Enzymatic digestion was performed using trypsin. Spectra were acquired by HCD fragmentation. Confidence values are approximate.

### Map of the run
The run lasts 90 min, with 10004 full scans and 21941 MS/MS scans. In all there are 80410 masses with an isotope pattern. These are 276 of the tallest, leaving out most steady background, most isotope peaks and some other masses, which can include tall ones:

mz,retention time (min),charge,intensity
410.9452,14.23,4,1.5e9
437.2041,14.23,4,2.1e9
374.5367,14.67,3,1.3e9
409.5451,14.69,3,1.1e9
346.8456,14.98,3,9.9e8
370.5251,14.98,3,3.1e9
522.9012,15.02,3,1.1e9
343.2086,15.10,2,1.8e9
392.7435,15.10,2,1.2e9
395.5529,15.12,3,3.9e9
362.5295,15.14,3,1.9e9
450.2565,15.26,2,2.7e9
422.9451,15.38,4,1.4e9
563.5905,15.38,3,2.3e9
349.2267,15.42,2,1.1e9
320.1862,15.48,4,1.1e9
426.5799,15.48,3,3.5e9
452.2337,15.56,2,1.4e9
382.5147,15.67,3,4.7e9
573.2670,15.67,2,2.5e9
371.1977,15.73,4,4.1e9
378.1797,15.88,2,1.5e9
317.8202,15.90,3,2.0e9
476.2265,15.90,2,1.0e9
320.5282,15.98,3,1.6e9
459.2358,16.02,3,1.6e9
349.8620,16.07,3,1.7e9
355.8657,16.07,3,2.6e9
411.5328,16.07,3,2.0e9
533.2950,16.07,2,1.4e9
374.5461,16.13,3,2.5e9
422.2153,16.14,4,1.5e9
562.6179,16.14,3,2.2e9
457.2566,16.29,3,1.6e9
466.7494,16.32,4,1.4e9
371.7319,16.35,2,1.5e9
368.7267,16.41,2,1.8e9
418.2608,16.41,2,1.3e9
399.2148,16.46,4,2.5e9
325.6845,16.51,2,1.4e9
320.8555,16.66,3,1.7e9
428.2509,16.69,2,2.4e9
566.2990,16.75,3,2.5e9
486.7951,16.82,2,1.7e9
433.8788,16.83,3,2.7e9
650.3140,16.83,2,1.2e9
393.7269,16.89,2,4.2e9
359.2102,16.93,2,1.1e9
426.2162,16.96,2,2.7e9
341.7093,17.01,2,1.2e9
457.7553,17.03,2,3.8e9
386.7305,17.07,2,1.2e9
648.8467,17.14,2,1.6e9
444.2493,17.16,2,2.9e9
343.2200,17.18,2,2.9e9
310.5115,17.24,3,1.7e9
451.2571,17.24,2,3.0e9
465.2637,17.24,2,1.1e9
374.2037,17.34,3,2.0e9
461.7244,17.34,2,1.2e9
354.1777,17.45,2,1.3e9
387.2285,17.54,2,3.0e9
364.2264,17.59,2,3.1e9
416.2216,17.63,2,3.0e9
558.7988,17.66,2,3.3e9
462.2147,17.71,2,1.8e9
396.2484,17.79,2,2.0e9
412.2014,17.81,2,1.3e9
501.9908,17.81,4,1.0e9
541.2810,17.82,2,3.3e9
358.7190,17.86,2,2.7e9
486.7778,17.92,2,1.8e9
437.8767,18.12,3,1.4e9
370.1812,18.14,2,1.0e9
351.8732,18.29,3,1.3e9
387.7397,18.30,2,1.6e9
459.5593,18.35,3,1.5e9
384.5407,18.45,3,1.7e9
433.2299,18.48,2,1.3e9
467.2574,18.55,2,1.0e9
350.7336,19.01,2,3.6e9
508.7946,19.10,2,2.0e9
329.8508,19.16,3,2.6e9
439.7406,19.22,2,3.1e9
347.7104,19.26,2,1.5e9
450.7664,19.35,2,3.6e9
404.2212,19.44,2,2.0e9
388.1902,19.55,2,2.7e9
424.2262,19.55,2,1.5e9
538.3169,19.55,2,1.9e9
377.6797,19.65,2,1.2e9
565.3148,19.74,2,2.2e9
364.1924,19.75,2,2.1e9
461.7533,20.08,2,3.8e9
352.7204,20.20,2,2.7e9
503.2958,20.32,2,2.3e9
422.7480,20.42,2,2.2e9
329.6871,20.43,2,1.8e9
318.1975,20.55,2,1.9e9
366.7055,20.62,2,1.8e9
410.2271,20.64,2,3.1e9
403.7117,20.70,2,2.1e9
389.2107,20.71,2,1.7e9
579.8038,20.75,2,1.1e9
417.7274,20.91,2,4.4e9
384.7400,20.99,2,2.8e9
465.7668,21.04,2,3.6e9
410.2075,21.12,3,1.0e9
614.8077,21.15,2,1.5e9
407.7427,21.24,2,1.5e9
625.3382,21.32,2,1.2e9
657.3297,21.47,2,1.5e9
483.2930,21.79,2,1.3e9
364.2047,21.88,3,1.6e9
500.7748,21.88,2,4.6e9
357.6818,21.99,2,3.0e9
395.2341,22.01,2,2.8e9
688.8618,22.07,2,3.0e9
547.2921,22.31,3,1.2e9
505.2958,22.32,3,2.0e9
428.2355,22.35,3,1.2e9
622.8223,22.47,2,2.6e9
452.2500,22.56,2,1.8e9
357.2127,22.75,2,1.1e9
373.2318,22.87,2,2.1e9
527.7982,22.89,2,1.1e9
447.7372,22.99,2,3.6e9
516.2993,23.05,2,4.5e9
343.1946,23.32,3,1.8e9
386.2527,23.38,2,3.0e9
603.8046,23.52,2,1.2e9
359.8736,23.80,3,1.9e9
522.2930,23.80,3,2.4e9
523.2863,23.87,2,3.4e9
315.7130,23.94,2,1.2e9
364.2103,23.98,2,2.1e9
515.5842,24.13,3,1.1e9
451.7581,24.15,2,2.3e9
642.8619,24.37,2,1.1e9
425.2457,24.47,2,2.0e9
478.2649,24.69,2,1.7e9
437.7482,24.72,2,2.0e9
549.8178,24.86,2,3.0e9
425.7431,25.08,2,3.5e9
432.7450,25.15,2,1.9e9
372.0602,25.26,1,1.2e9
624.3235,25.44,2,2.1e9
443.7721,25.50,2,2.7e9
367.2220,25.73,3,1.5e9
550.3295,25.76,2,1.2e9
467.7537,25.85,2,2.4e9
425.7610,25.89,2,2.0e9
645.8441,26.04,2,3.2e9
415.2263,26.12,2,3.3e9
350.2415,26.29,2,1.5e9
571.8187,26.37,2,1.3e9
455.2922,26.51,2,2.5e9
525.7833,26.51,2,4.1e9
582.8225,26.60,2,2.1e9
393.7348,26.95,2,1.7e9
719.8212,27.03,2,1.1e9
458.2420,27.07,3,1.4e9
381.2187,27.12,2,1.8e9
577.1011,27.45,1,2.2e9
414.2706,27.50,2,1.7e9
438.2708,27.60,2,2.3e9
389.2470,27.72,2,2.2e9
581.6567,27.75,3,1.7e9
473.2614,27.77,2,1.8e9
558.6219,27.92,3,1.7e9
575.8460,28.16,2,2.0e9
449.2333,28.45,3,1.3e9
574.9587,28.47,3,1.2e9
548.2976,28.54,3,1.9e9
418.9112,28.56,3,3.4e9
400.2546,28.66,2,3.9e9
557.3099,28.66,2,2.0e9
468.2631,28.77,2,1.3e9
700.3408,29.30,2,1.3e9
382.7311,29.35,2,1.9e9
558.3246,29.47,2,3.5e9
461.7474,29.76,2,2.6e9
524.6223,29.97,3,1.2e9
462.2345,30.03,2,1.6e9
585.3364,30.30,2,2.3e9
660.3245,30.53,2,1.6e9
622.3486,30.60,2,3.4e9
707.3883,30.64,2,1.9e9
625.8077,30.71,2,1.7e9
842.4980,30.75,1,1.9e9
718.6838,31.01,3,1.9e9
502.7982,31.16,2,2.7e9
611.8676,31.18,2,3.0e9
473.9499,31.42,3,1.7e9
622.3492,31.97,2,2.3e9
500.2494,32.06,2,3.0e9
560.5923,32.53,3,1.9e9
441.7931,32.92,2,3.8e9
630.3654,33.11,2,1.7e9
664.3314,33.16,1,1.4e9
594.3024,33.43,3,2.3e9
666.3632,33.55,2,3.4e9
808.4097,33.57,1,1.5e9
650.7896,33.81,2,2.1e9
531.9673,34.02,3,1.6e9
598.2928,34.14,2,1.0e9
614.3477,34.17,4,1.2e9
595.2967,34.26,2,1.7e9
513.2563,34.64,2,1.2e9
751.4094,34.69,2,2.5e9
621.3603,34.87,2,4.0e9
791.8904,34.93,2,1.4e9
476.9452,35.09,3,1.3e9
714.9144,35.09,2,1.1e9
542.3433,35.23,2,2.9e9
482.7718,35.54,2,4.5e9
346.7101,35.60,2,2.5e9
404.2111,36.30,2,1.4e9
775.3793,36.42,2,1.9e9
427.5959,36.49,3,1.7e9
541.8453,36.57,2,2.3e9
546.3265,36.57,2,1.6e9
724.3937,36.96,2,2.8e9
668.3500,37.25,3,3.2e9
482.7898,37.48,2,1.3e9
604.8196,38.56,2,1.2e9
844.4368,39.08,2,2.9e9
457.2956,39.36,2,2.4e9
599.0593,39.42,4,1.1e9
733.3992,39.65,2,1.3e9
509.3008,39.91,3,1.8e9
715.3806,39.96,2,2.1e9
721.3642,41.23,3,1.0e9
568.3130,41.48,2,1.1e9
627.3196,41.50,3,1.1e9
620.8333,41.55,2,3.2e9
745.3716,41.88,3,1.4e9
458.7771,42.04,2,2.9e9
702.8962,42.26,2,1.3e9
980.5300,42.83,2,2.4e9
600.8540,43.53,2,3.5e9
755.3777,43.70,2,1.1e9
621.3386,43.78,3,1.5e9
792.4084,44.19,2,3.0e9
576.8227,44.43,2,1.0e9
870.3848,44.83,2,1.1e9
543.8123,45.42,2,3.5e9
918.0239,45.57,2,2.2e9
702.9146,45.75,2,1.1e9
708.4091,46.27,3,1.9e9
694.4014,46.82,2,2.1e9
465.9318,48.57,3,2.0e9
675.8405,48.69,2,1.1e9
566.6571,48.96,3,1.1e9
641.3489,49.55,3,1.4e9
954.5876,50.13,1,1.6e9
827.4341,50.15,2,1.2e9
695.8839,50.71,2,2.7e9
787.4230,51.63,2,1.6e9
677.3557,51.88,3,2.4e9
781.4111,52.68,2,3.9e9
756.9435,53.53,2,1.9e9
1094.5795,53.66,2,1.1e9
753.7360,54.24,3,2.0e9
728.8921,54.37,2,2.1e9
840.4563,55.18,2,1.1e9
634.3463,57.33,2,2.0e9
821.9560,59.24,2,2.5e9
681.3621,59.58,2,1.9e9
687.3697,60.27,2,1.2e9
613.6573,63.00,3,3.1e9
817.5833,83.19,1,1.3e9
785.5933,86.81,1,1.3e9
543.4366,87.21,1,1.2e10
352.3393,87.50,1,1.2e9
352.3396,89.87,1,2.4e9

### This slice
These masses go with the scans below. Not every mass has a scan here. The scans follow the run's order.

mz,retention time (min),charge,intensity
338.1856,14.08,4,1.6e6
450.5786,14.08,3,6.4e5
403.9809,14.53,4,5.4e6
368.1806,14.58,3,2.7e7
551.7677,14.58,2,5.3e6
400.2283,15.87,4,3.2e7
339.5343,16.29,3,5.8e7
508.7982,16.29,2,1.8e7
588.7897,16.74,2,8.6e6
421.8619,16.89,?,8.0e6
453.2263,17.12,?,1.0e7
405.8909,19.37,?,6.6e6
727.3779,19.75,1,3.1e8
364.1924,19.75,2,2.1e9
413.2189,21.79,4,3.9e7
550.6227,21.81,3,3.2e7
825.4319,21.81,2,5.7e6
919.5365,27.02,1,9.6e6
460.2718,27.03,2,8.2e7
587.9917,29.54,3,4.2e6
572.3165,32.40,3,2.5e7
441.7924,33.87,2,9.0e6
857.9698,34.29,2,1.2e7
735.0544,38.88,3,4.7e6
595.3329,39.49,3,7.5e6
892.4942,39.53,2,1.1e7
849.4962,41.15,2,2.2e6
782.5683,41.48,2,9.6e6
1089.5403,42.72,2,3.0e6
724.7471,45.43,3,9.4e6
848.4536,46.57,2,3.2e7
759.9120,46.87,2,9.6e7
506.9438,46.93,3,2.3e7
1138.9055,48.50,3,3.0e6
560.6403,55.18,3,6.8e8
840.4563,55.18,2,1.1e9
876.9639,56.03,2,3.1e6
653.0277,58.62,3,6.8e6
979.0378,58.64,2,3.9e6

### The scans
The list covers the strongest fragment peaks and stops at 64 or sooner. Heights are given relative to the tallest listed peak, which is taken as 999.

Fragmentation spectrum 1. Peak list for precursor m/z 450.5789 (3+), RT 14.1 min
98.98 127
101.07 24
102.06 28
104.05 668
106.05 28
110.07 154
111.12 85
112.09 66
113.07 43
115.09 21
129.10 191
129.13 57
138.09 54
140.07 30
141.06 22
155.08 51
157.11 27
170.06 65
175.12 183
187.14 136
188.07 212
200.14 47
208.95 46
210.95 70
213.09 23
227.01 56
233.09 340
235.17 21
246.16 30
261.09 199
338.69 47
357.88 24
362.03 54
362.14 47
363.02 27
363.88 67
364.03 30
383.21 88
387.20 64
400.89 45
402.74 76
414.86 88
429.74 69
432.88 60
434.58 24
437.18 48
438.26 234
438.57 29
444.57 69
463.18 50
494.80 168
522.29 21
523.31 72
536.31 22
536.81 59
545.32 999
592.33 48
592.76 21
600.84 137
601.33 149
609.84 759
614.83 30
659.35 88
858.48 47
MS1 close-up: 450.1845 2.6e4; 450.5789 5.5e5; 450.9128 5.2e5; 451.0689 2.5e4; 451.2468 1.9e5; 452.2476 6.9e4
Assignments: 175.12 y1, 246.16 y2, 383.21 y3, 338.69 y5 2+, 402.74 y6 2+, 438.26 y7 2+, 494.80 y8 2+, 545.32 y9 2+, 363.88 y9 3+, 609.84 y10 2+, 261.09 b2, 362.14 b3, 157.11 y1-H2O, 522.29 y4-NH3, 659.35 y5-NH3, 858.48 y7-NH3, 429.74 y7-NH3 2+, 536.31 y9-H2O 2+, 536.81 y9-NH3 2+, 600.84 y10-H2O 2+, 601.33 y10-NH3 2+, 233.09 a2, 444.57 p-H2O 3+, 200.14 int AK, 102.06 immonium E, 104.05 immonium M, 110.07 immonium H, 112.09 immonium R-NH3
Putative IDs: {"METIAKHRHAR": "high"}

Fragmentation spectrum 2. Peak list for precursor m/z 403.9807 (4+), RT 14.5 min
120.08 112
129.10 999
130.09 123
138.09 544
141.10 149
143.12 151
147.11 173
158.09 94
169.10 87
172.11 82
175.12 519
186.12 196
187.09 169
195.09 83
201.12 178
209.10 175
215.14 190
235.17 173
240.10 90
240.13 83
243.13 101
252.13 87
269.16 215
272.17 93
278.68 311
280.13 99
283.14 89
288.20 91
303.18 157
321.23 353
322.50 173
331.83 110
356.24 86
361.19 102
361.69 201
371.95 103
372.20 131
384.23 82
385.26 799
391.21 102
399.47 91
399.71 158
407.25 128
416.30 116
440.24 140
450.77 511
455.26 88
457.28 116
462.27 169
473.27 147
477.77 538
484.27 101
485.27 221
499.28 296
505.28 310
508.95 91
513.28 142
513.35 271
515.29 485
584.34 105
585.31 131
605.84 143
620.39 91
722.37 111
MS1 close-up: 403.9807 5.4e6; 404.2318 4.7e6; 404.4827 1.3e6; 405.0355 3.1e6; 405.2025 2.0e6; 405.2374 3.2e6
Assignments: 175.12 y1, 288.20 y2, 385.26 y3, 513.35 y4, 321.23 y5 2+, 407.25 y7 2+, 450.77 y8 2+, 515.29 y9 2+, 485.27 b4, 584.34 b5, 158.09 y1-NH3, 129.10 a1, 457.28 a4
Putative IDs: {"(+57.02)-VEKAVESGDKKPLR": "low", "VEK(+57.02)AVESGDKKPLR": "very low", "VE(+57.02)KAVESGDKKPLR": "very low"}
Too few site-determining ions to place the modification firmly.

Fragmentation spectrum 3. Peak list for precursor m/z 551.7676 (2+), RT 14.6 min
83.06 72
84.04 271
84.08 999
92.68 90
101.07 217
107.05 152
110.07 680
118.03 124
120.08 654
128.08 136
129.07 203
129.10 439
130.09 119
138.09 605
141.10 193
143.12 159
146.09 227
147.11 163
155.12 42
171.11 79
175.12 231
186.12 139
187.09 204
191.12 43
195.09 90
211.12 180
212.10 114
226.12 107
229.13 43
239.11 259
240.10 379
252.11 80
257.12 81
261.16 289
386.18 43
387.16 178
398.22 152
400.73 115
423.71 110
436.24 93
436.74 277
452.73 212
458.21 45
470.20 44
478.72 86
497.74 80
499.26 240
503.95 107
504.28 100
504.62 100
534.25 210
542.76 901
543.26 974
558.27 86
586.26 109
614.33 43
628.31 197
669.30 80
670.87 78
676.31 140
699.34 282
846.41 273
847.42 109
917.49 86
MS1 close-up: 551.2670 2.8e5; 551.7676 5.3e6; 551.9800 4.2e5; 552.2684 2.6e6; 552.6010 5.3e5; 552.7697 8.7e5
Assignments: 147.11 y1, 261.16 y2, 398.22 y3, 499.26 y4, 628.31 y5, 699.34 y6, 846.41 y7, 423.71 y7 2+, 257.12 b2, 478.72 b8 2+, 129.10 y1-H2O, 130.09 y1-NH3, 239.11 b2-H2O, 240.10 b2-NH3, 386.18 b3-H2O, 387.16 b3-NH3, 458.21 b4-NH3, 586.26 b5-H2O, 470.20 b8-NH3 2+, 101.07 a1, 229.13 a2, 542.76 p-H2O 2+, 543.26 p-NH3 2+, 252.11 int HN, 84.04 immonium E-H2O, 84.08 immonium K-NH3, 110.07 immonium H, 120.08 immonium F
Putative IDs: {"QQFAETHNK": "high"}

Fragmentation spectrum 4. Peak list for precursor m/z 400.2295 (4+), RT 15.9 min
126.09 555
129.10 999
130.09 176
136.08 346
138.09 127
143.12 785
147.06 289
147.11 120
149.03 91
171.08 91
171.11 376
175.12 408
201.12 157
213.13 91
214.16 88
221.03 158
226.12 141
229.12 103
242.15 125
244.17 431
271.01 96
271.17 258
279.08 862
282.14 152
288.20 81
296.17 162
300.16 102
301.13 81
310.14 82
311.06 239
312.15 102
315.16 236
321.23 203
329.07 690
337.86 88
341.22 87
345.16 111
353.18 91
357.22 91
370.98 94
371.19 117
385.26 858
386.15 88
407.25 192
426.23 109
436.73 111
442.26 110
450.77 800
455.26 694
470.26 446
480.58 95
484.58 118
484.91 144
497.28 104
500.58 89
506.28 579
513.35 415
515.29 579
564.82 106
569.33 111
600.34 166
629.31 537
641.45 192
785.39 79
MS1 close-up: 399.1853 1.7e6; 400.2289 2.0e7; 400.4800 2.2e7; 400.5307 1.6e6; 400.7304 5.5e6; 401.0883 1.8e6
Assignments: 175.12 y1, 288.20 y2, 385.26 y3, 513.35 y4, 641.45 y5, 321.23 y5 2+, 407.25 y7 2+, 450.77 y8 2+, 515.29 y9 2+, 564.82 y10 2+, 600.34 y11 2+, 229.12 b2, 470.26 b4, 569.33 b5, 506.28 y9-H2O 2+, 201.12 a2, 442.26 a4, 282.14 int AVE-H2O, 300.16 int AVE, 341.22 int K(+42.01)AV, 353.18 int EK(+42.01)A-H2O, 371.19 int EK(+42.01)A, 126.09 immonium K(ac)-NH3, 143.12 immonium K(ac)
Putative IDs: {"VEK(+42.01)AVESGDKKPLR": "medium", "(+42.01)-VEKAVESGDKKPLR": "very low"}
Too few site-determining ions to place the modification firmly.

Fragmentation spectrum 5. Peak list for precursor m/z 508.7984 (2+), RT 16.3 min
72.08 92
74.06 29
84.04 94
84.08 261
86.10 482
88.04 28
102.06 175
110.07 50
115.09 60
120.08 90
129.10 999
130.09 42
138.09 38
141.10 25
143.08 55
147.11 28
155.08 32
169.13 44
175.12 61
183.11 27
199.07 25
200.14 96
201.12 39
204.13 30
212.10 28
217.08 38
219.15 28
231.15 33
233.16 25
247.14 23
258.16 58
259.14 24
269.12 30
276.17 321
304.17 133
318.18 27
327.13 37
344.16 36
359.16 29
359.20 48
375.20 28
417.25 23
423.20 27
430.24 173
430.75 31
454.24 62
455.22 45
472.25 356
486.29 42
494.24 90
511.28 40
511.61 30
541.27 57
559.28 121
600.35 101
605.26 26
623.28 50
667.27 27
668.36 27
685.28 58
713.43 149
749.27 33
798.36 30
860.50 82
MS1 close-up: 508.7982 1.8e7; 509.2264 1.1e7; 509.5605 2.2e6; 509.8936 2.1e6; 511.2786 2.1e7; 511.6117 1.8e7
Assignments: 147.11 y1, 204.13 y2, 318.18 y3, 375.20 y4, 472.25 y5, 600.35 y6, 713.43 y7, 860.50 y8, 430.75 y8 2+, 304.17 b2, 417.25 b3, 130.09 y1-NH3, 455.22 y5-NH3, 129.10 a1, 276.17 a2, 155.08 int PG, 269.12 int PGN, 72.08 immonium V, 84.08 immonium K-NH3, 86.10 immonium L/I, 120.08 immonium F
Putative IDs: {"(+57.02)-VFIKPGNGK": "fairly high"}

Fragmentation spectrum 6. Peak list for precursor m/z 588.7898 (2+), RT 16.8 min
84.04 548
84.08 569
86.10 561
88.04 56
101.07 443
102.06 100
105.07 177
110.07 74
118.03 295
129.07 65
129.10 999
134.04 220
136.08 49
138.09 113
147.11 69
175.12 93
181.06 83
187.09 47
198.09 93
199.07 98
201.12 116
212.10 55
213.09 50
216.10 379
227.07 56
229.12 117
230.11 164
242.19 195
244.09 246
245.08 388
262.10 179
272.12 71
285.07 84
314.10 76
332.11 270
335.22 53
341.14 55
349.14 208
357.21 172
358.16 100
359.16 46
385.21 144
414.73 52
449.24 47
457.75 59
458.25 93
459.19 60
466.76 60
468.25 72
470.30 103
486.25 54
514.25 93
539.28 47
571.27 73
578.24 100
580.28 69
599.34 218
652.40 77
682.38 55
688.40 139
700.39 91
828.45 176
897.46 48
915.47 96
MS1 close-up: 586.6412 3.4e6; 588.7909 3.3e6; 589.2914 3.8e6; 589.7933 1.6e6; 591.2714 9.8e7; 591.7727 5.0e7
Assignments: 134.04 y1, 262.10 y2, 349.14 y3, 578.24 y5, 242.19 b2, 357.21 b3, 470.30 b4, 599.34 b5, 700.39 b6, 828.45 b7, 414.73 b7 2+, 915.47 b8, 244.09 y2-H2O, 245.08 y2-NH3, 332.11 y3-NH3, 682.38 b6-H2O, 897.46 b8-H2O, 449.24 b8-H2O 2+, 580.28 p-NH3 2+, 341.14 int ETQ-H2O, 358.16 int DLE, 359.16 int ETQ, 486.25 int KDLE, 84.04 immonium E-H2O, 84.08 immonium K-NH3, 86.10 immonium L/I, 88.04 immonium D, 101.07 immonium Q, 102.06 immonium E
Putative IDs: {"LKDLETQSQD": "high"}

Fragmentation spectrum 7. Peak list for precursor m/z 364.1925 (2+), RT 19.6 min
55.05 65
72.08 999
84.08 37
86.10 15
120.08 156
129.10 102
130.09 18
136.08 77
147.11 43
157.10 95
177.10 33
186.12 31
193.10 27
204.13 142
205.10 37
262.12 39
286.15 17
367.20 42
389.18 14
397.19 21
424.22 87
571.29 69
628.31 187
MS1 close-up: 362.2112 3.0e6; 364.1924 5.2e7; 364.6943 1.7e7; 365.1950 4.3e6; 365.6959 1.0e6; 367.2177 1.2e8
Assignments: 147.11 y1, 204.13 y2, 367.20 y3, 424.22 y4, 571.29 y5, 286.15 y5 2+, 628.31 y6, 157.10 b2, 130.09 y1-NH3, 186.12 y2-H2O, 129.10 a2, 177.10 int GF-CO, 205.10 int GF, 262.12 int GFG, 72.08 immonium V, 84.08 immonium K-NH3, 120.08 immonium F, 136.08 immonium Y
Putative IDs: {"VGFGYGK": "high"}

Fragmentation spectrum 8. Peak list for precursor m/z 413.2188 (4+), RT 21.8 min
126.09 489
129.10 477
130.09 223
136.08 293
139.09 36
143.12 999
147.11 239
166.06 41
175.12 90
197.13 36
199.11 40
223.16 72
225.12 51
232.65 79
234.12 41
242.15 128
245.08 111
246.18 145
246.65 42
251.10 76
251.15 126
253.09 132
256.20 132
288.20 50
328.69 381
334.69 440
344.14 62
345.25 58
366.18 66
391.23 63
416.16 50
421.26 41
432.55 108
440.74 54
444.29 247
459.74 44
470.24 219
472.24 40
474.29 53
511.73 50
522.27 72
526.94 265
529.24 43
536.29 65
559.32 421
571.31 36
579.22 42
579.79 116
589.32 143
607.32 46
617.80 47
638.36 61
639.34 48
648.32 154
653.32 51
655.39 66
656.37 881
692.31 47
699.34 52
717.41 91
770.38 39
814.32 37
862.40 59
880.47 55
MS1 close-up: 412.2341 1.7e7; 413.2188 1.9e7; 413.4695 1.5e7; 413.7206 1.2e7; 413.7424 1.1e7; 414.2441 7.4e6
Assignments: 147.11 y1, 246.18 y2, 345.25 y3, 474.29 y4, 589.32 y5, 717.41 y6, 880.47 y7, 440.74 y7 2+, 522.27 y8 2+, 579.79 y9 2+, 648.32 y10 2+, 432.55 y10 3+, 470.24 y11 3+, 242.15 b2, 246.65 b4 2+, 607.32 b5, 770.38 b6, 129.10 y1-H2O, 130.09 y1-NH3, 571.31 y5-H2O, 225.12 b2-NH3, 344.14 int DEV, 366.18 int LHD, 416.16 int HDY, 472.24 int KDEV, 529.24 int LHDY, 579.22 int HDYY, 136.08 immonium Y
Putative IDs: {"(+42.01)-AKLHDYYKDEVVK": "fairly high"}

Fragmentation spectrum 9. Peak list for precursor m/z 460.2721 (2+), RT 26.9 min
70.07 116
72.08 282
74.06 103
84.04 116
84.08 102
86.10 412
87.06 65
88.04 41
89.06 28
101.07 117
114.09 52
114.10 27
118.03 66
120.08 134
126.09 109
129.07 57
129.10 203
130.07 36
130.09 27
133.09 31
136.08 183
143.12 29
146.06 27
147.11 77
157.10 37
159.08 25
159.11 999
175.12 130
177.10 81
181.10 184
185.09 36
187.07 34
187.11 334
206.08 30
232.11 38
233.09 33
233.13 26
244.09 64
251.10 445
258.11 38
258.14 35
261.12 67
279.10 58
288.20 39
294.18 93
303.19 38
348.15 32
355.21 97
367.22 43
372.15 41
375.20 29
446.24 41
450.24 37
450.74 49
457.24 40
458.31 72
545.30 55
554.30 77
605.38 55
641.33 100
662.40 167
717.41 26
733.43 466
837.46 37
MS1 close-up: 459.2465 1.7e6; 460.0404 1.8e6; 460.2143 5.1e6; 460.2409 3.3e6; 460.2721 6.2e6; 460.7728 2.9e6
Assignments: 175.12 y1, 288.20 y2, 458.31 y3, 605.38 y4, 303.19 y4 2+, 662.40 y5, 733.43 y6, 367.22 y6 2+, 187.11 b2, 258.14 b3, 159.11 a2, 101.07 int AG-CO, 129.07 int AG, 375.20 int GFK(+42.01), 446.24 int AGFK(+42.01), 72.08 immonium V, 86.10 immonium L/I, 120.08 immonium F, 126.09 immonium K(ac)-NH3, 143.12 immonium K(ac)
Putative IDs: {"SVAGFK(+42.01)IR": "fairly high"}

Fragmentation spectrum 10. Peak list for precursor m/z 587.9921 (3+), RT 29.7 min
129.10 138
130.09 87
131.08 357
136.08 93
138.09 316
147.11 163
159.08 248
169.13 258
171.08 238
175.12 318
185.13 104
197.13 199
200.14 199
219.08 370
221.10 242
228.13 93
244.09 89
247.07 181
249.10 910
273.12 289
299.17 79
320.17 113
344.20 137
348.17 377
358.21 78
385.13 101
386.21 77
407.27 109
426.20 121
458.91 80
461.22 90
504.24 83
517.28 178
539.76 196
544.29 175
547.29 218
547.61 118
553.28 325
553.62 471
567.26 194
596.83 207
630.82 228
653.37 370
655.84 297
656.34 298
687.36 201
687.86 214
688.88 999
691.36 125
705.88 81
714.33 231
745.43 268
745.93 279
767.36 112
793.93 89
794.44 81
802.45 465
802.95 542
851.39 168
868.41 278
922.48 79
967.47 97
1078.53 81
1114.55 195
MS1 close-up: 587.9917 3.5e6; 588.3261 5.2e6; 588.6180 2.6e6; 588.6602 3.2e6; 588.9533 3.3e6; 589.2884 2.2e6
Assignments: 175.12 y1, 517.28 y4, 547.29 y8 2+, 596.83 y9 2+, 653.37 y10 2+, 688.88 y11 2+, 745.43 y12 2+, 802.45 y13 2+, 159.08 b2, 273.12 b3, 386.21 b4, 793.93 y13-NH3 2+, 131.08 a2, 358.21 a4, 299.17 int ANI, 136.08 immonium Y, 745.93 y12 2+ M+1, 802.95 y13 2+ M+1
Putative IDs: {"SANIALVLYK(+57.02)DGERR": "low", "SANIALVLYKD(+57.02)GERR": "very low"}
Too few site-determining ions to place the modification firmly.

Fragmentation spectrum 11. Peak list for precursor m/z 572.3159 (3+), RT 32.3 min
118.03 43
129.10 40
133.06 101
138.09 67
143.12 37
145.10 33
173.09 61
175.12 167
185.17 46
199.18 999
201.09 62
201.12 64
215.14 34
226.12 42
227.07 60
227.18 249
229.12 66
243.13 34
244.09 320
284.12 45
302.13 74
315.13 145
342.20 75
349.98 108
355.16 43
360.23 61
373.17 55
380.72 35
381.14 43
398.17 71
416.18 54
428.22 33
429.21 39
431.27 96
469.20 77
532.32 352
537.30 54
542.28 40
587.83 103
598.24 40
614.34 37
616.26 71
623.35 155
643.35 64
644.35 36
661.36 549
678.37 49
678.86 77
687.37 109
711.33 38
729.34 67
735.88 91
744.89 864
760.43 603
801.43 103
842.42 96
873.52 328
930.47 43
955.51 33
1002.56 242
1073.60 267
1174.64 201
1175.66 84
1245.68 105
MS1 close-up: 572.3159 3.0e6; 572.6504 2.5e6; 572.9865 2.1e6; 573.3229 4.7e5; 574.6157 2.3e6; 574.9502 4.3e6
Assignments: 175.12 y1, 360.23 y2, 431.27 y3, 532.32 y4, 661.36 y5, 760.43 y6, 380.72 y6 2+, 873.52 y7, 1002.56 y8, 1073.60 y9, 537.30 y9 2+, 1174.64 y10, 587.83 y10 2+, 1245.68 y11, 623.35 y11 2+, 687.37 y12 2+, 744.89 y13 2+, 801.43 y14 2+, 227.18 b2, 342.20 b3, 842.42 b8, 955.51 b9, 643.35 y5-H2O, 614.34 y11-H2O 2+, 678.37 y12-H2O 2+, 678.86 y12-NH3 2+, 735.88 y13-H2O 2+, 199.18 a2, 145.10 int AT-CO, 173.09 int AT, 201.09 int AE, 201.12 int ID-CO, 215.14 int EI-CO, 229.12 int ID, 243.13 int EI, 244.09 int DQ, 284.12 int TAE-H2O, 302.13 int TAE, 315.13 int DQA, 373.17 int ATAE, 416.18 int DQAT, 428.22 int IDQA
Putative IDs: {"LIDQATAEIVETAK(+57.02)R": "fairly high"}

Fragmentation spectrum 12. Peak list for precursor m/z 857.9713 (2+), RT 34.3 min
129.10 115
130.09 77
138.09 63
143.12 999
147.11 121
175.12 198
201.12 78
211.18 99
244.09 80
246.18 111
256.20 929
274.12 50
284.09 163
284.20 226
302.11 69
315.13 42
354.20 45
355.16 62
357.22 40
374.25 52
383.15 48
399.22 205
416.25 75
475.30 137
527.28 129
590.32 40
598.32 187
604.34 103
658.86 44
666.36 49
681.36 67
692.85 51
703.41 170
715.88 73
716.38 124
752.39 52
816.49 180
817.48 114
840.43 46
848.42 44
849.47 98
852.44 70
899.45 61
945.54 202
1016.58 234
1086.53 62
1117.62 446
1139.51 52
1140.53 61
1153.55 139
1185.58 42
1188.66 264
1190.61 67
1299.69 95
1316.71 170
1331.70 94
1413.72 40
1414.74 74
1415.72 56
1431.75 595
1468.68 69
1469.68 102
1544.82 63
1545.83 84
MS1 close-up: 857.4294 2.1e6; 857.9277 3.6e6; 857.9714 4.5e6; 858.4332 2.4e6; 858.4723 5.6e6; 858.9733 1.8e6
Assignments: 175.12 y1, 374.25 y3, 475.30 y4, 604.34 y5, 703.41 y6, 816.49 y7, 945.54 y8, 1016.58 y9, 1117.62 y10, 1188.66 y11, 1316.71 y12, 658.86 y12 2+, 1431.75 y13, 716.38 y13 2+, 1544.82 y14, 284.20 b2, 399.22 b3, 527.28 b4, 598.32 b5, 899.45 b8, 1299.69 y12-NH3, 1413.72 y13-H2O, 681.36 b6-H2O, 752.39 b7-H2O, 143.12 a1, 256.20 a2, 244.09 int DQ, 315.13 int DQA, 1545.83 y14 M+1
Putative IDs: {"(+57.02)-LIDQATAEIVETAKR": "medium"}

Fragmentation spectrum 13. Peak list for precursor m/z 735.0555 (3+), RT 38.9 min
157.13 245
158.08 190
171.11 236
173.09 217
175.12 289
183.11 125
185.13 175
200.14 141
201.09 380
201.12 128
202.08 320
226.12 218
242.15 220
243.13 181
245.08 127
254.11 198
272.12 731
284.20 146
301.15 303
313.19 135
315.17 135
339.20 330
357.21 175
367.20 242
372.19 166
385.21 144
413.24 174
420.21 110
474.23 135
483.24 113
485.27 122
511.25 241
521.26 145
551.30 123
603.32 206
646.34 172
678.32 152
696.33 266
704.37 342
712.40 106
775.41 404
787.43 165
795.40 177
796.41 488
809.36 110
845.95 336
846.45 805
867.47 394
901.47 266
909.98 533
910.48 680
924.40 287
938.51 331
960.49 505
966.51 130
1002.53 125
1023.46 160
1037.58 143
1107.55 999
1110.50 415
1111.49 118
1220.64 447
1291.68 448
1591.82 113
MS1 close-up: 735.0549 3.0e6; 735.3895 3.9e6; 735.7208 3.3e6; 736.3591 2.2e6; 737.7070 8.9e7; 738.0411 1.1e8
Assignments: 175.12 y1, 603.32 y5, 704.37 y6, 775.41 y7, 846.45 y8, 960.49 y9, 1107.55 y10, 1220.64 y11, 1291.68 y12, 646.34 y12 2+, 1591.82 y15, 796.41 y15 2+, 845.95 y16 2+, 909.98 y17 2+, 966.51 y18 2+, 201.09 b2, 272.12 b3, 385.21 b4, 901.47 y17-NH3 2+, 254.11 b3-H2O, 367.20 b4-H2O, 795.40 b8-H2O, 173.09 a2, 357.21 a4, 157.13 int AI-CO, 171.11 int VA, 185.13 int AI, 202.08 int SN, 242.15 int IQ, 284.20 int VAI, 301.15 int VSN, 313.19 int AIQ, 315.17 int QVS, 372.19 int K(+57.02)AD, 910.48 y17 2+ M+1
Putative IDs: {"EAAIQVSNVAIFNAATGK(+57.02)ADR": "low", "EAAIQVSNVAIFNAATGKAD(+57.02)R": "very low"}
Too few site-determining ions to place the modification firmly.

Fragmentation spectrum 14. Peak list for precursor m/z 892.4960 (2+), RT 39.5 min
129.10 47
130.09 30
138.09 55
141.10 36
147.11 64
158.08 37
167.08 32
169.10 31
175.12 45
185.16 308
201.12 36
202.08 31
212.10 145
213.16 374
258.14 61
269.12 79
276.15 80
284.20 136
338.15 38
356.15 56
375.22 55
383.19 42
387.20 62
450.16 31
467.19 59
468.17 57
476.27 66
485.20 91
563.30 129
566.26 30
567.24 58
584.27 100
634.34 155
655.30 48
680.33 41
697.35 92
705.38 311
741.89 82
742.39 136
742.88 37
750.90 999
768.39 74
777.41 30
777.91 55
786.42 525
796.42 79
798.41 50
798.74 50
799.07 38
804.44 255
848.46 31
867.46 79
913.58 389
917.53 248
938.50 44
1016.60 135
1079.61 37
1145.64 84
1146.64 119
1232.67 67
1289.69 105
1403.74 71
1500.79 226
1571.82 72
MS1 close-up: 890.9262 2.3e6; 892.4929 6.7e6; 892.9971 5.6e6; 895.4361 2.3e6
Assignments: 147.11 y1, 276.15 y2, 375.22 y3, 476.27 y4, 563.30 y5, 634.34 y6, 705.38 y7, 804.44 y8, 917.53 y9, 1016.60 y10, 1145.64 y11, 1232.67 y12, 1289.69 y13, 1403.74 y14, 1500.79 y15, 750.90 y15 2+, 1571.82 y16, 786.42 y16 2+, 213.16 b2, 284.20 b3, 768.39 b8, 867.46 b9, 1079.61 b11, 129.10 y1-H2O, 130.09 y1-NH3, 258.14 y2-H2O, 741.89 y15-H2O 2+, 742.39 y15-NH3 2+, 777.41 y16-H2O 2+, 777.91 y16-NH3 2+, 185.16 a2, 141.10 int AP-CO, 169.10 int AP, 201.12 int TV, 212.10 int PN, 269.12 int PNG, 356.15 int PNGS, 485.20 int PNGSE, 584.27 int PNGSEV, 1146.64 y11 M+1
Putative IDs: {"VIAPNGSEVLVAASTVEK": "high"}

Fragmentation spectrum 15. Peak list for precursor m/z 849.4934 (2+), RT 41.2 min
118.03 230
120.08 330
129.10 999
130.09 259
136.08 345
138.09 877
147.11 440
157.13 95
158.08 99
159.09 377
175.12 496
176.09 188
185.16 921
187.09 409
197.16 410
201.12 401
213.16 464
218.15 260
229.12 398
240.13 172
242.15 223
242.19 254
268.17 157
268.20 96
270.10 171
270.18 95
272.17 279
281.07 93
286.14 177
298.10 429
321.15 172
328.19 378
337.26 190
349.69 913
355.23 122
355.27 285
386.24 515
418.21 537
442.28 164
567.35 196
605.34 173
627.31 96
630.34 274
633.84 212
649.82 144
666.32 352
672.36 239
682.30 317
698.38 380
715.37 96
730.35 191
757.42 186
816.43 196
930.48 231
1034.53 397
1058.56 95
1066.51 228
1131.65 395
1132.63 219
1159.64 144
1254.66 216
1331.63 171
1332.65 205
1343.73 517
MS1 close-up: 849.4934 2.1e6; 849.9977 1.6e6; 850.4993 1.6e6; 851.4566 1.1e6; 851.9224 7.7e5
Assignments: 147.11 y1, 218.15 y2, 1131.65 y10, 1343.73 y12, 672.36 y12 2+, 242.19 b2, 355.27 b3, 567.35 b5, 1254.66 b11, 129.10 y1-H2O, 130.09 y1-NH3, 201.12 y2-NH3, 337.26 b3-H2O, 627.31 int PDPK(+42.01)F, 120.08 immonium F
Putative IDs: {"KILPDPK(+42.01)FGSELLAK": "low"}

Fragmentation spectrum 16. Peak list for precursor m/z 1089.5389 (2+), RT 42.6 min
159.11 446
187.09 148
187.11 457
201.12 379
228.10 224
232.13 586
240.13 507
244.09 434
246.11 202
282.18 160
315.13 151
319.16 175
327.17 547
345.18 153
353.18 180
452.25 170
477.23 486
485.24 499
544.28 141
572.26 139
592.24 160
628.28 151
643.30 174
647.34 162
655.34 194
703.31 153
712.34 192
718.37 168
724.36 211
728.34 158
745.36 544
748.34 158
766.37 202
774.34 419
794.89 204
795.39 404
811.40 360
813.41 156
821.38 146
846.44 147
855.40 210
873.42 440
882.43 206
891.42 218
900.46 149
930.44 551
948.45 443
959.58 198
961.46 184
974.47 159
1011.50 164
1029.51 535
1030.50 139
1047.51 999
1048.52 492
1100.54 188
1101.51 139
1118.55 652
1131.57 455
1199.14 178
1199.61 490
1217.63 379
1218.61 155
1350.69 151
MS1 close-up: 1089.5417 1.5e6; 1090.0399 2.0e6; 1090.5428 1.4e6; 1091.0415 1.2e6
Assignments: nothing assigned
Putative IDs: none found

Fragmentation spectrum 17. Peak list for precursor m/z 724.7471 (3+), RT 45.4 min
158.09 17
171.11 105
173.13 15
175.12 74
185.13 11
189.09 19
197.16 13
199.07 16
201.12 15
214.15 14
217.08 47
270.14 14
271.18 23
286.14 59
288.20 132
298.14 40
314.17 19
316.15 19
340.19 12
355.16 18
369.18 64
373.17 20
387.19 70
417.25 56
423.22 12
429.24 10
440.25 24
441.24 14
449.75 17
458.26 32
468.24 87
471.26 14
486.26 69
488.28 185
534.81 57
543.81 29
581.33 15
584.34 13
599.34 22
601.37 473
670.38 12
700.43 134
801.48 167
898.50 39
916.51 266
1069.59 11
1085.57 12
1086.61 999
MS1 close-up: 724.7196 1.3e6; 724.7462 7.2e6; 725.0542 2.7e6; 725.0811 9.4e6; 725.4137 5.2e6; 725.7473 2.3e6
Assignments: nothing assigned
Putative IDs: unassigned

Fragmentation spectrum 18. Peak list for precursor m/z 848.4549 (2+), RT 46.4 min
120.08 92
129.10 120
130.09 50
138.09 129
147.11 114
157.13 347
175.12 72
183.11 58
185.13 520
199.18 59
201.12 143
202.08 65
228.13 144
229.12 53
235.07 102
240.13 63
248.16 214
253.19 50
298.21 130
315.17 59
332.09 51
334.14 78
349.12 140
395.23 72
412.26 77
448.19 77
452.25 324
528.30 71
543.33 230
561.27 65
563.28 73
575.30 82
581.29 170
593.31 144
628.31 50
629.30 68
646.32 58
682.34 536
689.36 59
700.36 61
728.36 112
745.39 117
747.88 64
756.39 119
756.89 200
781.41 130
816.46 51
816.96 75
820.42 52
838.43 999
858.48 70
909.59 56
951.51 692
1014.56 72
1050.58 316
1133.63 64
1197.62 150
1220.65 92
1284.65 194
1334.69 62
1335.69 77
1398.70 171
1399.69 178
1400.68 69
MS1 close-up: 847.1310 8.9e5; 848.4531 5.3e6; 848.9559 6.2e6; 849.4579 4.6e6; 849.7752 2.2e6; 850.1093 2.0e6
Assignments: 147.11 y1, 248.16 y2, 395.23 y3, 452.25 y4, 581.29 y5, 682.34 y6, 781.41 y7, 838.43 y8, 951.51 y9, 1050.58 y10, 1197.62 y11, 1284.65 y12, 1398.70 y13, 756.39 y14 2+, 185.13 b2, 298.21 b3, 412.26 b4, 646.32 b6, 745.39 b7, 858.48 b8, 1014.56 b10, 129.10 y1-H2O, 130.09 y1-NH3, 563.28 y5-H2O, 820.42 y8-H2O, 1133.63 y11-CH4SO, 1220.65 y12-CH4SO, 1334.69 y13-CH4SO, 747.88 y14-NH3 2+, 628.31 b6-H2O, 629.30 b6-NH3, 728.36 b7-NH3, 157.13 a2, 816.46 p-CH4SO 2+, 183.11 int VT-H2O, 201.12 int VT, 202.08 int NS, 228.13 int LN, 235.07 int SM(+15.99), 315.17 int LNS, 334.14 int SM(+15.99)V, 349.12 int NSM(+15.99), 448.19 int NSM(+15.99)V, 120.08 immonium F, 756.89 y14 2+ M+1, 816.96 p-CH4SO 2+ M+1, 1335.69 y13-CH4SO M+1
Putative IDs: {"ALLNSM(+15.99)VIGVTEGFTK": "high"}

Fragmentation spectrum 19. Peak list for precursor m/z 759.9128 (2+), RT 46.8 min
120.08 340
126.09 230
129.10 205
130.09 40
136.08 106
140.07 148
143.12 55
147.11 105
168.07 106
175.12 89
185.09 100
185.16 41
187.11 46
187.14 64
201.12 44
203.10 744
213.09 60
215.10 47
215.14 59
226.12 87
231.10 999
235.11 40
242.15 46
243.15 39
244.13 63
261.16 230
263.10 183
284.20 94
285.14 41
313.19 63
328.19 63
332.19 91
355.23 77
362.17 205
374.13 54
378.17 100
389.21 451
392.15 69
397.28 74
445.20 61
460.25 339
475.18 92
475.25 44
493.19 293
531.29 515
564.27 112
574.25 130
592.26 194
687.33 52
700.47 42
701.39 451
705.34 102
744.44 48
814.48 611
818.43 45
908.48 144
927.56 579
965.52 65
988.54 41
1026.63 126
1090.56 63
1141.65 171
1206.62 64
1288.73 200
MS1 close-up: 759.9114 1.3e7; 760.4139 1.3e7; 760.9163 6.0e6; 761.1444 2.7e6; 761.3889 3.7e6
Assignments: 147.11 y1, 261.16 y2, 332.19 y3, 389.21 y4, 460.25 y5, 531.29 y6, 701.39 y7, 814.48 y8, 927.56 y9, 1026.63 y10, 1141.65 y11, 1288.73 y12, 231.10 b2, 378.17 b3, 493.19 b4, 592.26 b5, 705.34 b6, 818.43 b7, 988.54 b8, 129.10 y1-H2O, 130.09 y1-NH3, 243.15 y2-H2O, 244.13 y2-NH3, 213.09 b2-H2O, 475.18 b4-H2O, 574.25 b5-H2O, 203.10 a2, 564.27 a5, 187.11 int DV-CO, 215.10 int DV, 235.11 int FD-CO, 242.15 int K(+42.01)A, 263.10 int FD, 284.20 int LK(+42.01), 313.19 int K(+42.01)AA, 328.19 int DVI, 355.23 int LK(+42.01)A, 362.17 int FDV, 374.13 int EFD-H2O, 392.15 int EFD, 397.28 int ILK(+42.01), 475.25 int FDVI, 120.08 immonium F, 126.09 immonium K(ac)-NH3, 143.12 immonium K(ac)
Putative IDs: {"TEFDVILK(+42.01)AAGANK": "fairly high"}

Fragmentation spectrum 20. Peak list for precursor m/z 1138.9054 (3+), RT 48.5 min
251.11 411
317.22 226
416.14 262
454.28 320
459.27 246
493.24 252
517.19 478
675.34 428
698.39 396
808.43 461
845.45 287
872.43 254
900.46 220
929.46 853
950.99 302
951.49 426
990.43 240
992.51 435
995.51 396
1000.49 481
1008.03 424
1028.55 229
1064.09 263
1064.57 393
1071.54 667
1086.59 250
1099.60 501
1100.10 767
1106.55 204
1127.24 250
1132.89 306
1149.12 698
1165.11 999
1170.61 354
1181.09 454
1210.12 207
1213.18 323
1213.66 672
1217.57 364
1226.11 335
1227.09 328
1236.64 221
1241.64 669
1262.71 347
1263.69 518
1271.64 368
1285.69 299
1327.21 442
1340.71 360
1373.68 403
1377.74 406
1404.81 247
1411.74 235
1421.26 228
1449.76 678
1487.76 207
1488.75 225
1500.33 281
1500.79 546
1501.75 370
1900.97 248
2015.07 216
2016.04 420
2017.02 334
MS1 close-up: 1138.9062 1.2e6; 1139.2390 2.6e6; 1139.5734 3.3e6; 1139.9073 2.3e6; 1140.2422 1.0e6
Assignments: 317.22 y2, 454.28 y3, 995.51 y8, 1236.64 y10, 1373.68 y11, 1487.76 y12, 900.46 y15 2+, 1900.97 y16, 950.99 y16 2+, 1064.09 y18 2+, 1099.60 y19 2+, 1149.12 y20 2+, 1213.18 y21 2+, 1262.71 y22 2+, 1327.21 y23 2+, 1377.74 y24 2+, 1421.26 y25 2+, 1449.76 y26 2+, 416.14 b4, 517.19 b5, 1106.55 y9-NH3, 1132.89 p-H2O 3+, 951.49 y16 2+ M+1, 1100.10 y19 2+ M+1
Putative IDs: {"DANDTGSTEVQVALLTAQINHLQGHFAEHK(+42.01)K": "low", "DANDTGSTEVQVALLTAQINHLQGHFAEHKK(+42.01)": "low"}
Too few site-determining ions to place the modification firmly.

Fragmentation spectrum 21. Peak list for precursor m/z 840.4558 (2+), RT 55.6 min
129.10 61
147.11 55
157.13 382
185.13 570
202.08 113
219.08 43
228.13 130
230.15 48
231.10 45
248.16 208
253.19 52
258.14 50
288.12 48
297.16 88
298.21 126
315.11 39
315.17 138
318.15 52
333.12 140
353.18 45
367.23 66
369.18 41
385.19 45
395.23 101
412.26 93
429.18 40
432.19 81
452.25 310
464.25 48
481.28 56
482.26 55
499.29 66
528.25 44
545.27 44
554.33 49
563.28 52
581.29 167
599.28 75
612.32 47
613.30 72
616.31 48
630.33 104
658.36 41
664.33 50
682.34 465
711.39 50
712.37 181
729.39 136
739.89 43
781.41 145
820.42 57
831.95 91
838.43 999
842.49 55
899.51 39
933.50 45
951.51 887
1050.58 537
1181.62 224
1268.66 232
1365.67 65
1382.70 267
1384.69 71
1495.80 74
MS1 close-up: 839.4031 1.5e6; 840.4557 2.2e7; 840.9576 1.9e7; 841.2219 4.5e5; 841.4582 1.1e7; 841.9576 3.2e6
Against scan 18, the neutral mass is about 16.00 Da lighter. Shared peaks include that scan's y3, y4, y5, y6, y7, y8, y9 and y10. Moved by the same mass: scan 18's b6 to 630.33, b7 to 729.39, b8 to 842.49, y11 to 1181.62, y12 to 1268.66.
Assignments: 147.11 y1, 248.16 y2, 395.23 y3, 452.25 y4, 581.29 y5, 682.34 y6, 781.41 y7, 838.43 y8, 951.51 y9, 1050.58 y10, 1181.62 y11, 1268.66 y12, 1382.70 y13, 185.13 b2, 298.21 b3, 412.26 b4, 499.29 b5, 630.33 b6, 729.39 b7, 842.49 b8, 899.51 b9, 129.10 y1-H2O, 230.15 y2-H2O, 563.28 y5-H2O, 664.33 y6-H2O, 820.42 y8-H2O, 933.50 y9-H2O, 1365.67 y13-NH3, 739.89 y14-NH3 2+, 481.28 b5-H2O, 482.26 b5-NH3, 612.32 b6-H2O, 613.30 b6-NH3, 711.39 b7-H2O, 712.37 b7-NH3, 157.13 a2, 202.08 int NS, 219.08 int SM, 228.13 int LN, 231.10 int TE, 258.14 int GVT, 288.12 int TEG, 297.16 int LNS-H2O, 315.11 int NSM-H2O, 315.17 int LNS, 318.15 int SMV, 333.12 int NSM, 432.19 int NSMV
Putative IDs: {"ALLNSMVIGVTEGFTK": "high"}

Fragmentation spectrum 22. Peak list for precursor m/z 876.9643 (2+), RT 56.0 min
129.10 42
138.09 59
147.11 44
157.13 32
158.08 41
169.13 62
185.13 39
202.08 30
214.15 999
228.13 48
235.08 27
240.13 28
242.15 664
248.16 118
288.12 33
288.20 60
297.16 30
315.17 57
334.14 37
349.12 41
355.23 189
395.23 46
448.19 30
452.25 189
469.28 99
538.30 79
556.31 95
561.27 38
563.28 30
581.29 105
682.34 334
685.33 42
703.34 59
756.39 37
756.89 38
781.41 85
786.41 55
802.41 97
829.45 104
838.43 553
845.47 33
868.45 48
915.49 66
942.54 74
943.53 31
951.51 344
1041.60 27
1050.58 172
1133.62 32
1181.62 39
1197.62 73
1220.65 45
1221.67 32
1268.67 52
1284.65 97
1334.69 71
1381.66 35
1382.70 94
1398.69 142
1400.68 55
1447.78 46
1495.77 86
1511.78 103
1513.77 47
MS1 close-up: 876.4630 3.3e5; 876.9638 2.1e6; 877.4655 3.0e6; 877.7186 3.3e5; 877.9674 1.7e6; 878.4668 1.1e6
Against scan 18, the neutral mass is about 57.02 Da heavier. Recurring here: scan 18's y7, y8, y9, y10, y11, y12, y13 and y14 2+. Moved by the same mass: that scan's b2 to 242.15, b3 to 355.23, b4 to 469.28, b6 to 703.34, b7 to 802.41.
Assignments: 147.11 y1, 248.16 y2, 395.23 y3, 452.25 y4, 581.29 y5, 682.34 y6, 781.41 y7, 838.43 y8, 951.51 y9, 1050.58 y10, 1197.62 y11, 1284.65 y12, 1398.69 y13, 1511.78 y14, 756.39 y14 2+, 242.15 b2, 355.23 b3, 469.28 b4, 556.31 b5, 703.34 b6, 802.41 b7, 915.49 b8, 129.10 y1-H2O, 563.28 y5-H2O, 1133.62 y11-CH4SO, 1220.65 y12-CH4SO, 1334.69 y13-CH4SO, 1381.66 y13-NH3, 1447.78 y14-CH4SO, 538.30 b5-H2O, 685.33 b6-H2O, 214.15 a2, 868.45 p-NH3 2+, 202.08 int NS, 228.13 int LN, 235.08 int SM(+15.99), 288.12 int TEG, 297.16 int LNS-H2O, 315.17 int LNS, 334.14 int SM(+15.99)V, 349.12 int NSM(+15.99), 448.19 int NSM(+15.99)V, 756.89 y14 2+ M+1
Putative IDs: {"(+57.02)-ALLNSM(+15.99)VIGVTEGFTK": "medium"}

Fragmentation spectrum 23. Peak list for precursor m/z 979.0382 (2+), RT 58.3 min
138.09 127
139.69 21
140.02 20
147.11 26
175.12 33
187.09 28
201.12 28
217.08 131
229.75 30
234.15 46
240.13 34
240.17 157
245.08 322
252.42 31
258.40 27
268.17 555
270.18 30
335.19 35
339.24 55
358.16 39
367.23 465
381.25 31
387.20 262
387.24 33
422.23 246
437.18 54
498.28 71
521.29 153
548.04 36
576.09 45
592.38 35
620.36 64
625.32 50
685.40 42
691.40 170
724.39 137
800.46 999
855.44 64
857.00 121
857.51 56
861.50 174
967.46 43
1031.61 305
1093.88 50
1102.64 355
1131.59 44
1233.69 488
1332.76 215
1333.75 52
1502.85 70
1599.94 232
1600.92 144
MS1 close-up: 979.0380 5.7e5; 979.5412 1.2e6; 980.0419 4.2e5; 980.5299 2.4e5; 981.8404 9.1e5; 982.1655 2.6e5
Assignments: 147.11 y1, 234.15 y2, 335.19 y3, 422.23 y4, 521.29 y5, 620.36 y6, 691.40 y7, 861.50 y9, 1031.61 y11, 1102.64 y12, 1233.69 y13, 1332.76 y14, 1502.85 y15, 800.46 y16 2+, 857.00 y17 2+, 245.08 b2, 358.16 b3, 625.32 b5, 724.39 b6, 855.44 b7, 217.08 a2, 240.17 int PK(+42.01)-CO, 268.17 int PK(+42.01), 270.18 int K(+42.01)V, 367.23 int PK(+42.01)V, 381.25 int LPK(+42.01), 498.28 int PK(+42.01)VM
Putative IDs: {"DELPK(+42.01)VMAGLGIAVVSTSK": "fairly high"}

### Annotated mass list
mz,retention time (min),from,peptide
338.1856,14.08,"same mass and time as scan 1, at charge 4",METIAKHRHAR
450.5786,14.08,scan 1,METIAKHRHAR
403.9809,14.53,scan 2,(+57.02)-VEKAVESGDKKPLR (uncertain)
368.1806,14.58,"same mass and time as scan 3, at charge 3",QQFAETHNK
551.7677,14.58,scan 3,QQFAETHNK
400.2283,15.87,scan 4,VEK(+42.01)AVESGDKKPLR (site uncertain)
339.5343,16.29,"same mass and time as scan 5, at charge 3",(+57.02)-VFIKPGNGK
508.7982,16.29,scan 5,(+57.02)-VFIKPGNGK
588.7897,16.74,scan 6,LKDLETQSQD
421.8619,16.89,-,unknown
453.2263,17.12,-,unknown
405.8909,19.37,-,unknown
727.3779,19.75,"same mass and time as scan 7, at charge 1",VGFGYGK
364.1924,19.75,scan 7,VGFGYGK
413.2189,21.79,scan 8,(+42.01)-AKLHDYYKDEVVK
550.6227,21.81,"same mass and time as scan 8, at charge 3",(+42.01)-AKLHDYYKDEVVK
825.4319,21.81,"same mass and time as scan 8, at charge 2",(+42.01)-AKLHDYYKDEVVK
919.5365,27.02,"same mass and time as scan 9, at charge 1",SVAGFK(+42.01)IR
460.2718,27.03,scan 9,SVAGFK(+42.01)IR
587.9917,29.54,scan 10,SANIALVLYK(+57.02)DGERR (only a guess)
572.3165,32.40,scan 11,LIDQATAEIVETAK(+57.02)R
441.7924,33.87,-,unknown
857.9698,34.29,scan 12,(+57.02)-LIDQATAEIVETAKR (uncertain)
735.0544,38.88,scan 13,EAAIQVSNVAIFNAATGK(+57.02)ADR (only a guess)
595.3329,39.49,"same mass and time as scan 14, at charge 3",VIAPNGSEVLVAASTVEK
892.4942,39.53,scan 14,VIAPNGSEVLVAASTVEK
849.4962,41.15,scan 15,KILPDPK(+42.01)FGSELLAK (only a guess)
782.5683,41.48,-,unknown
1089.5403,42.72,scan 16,unknown
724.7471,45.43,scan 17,unknown
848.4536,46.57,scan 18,ALLNSM(+15.99)VIGVTEGFTK
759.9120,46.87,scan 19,TEFDVILK(+42.01)AAGANK
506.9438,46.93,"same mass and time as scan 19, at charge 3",TEFDVILK(+42.01)AAGANK
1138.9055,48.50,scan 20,DANDTGSTEVQVALLTAQINHLQGHFAEHK(+42.01)K (site uncertain)
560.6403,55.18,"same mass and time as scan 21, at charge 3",ALLNSMVIGVTEGFTK
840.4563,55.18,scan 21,ALLNSMVIGVTEGFTK
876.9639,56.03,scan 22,(+57.02)-ALLNSM(+15.99)VIGVTEGFTK (uncertain)
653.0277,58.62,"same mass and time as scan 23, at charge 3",DELPK(+42.01)VMAGLGIAVVSTSK
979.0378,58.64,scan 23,DELPK(+42.01)VMAGLGIAVVSTSK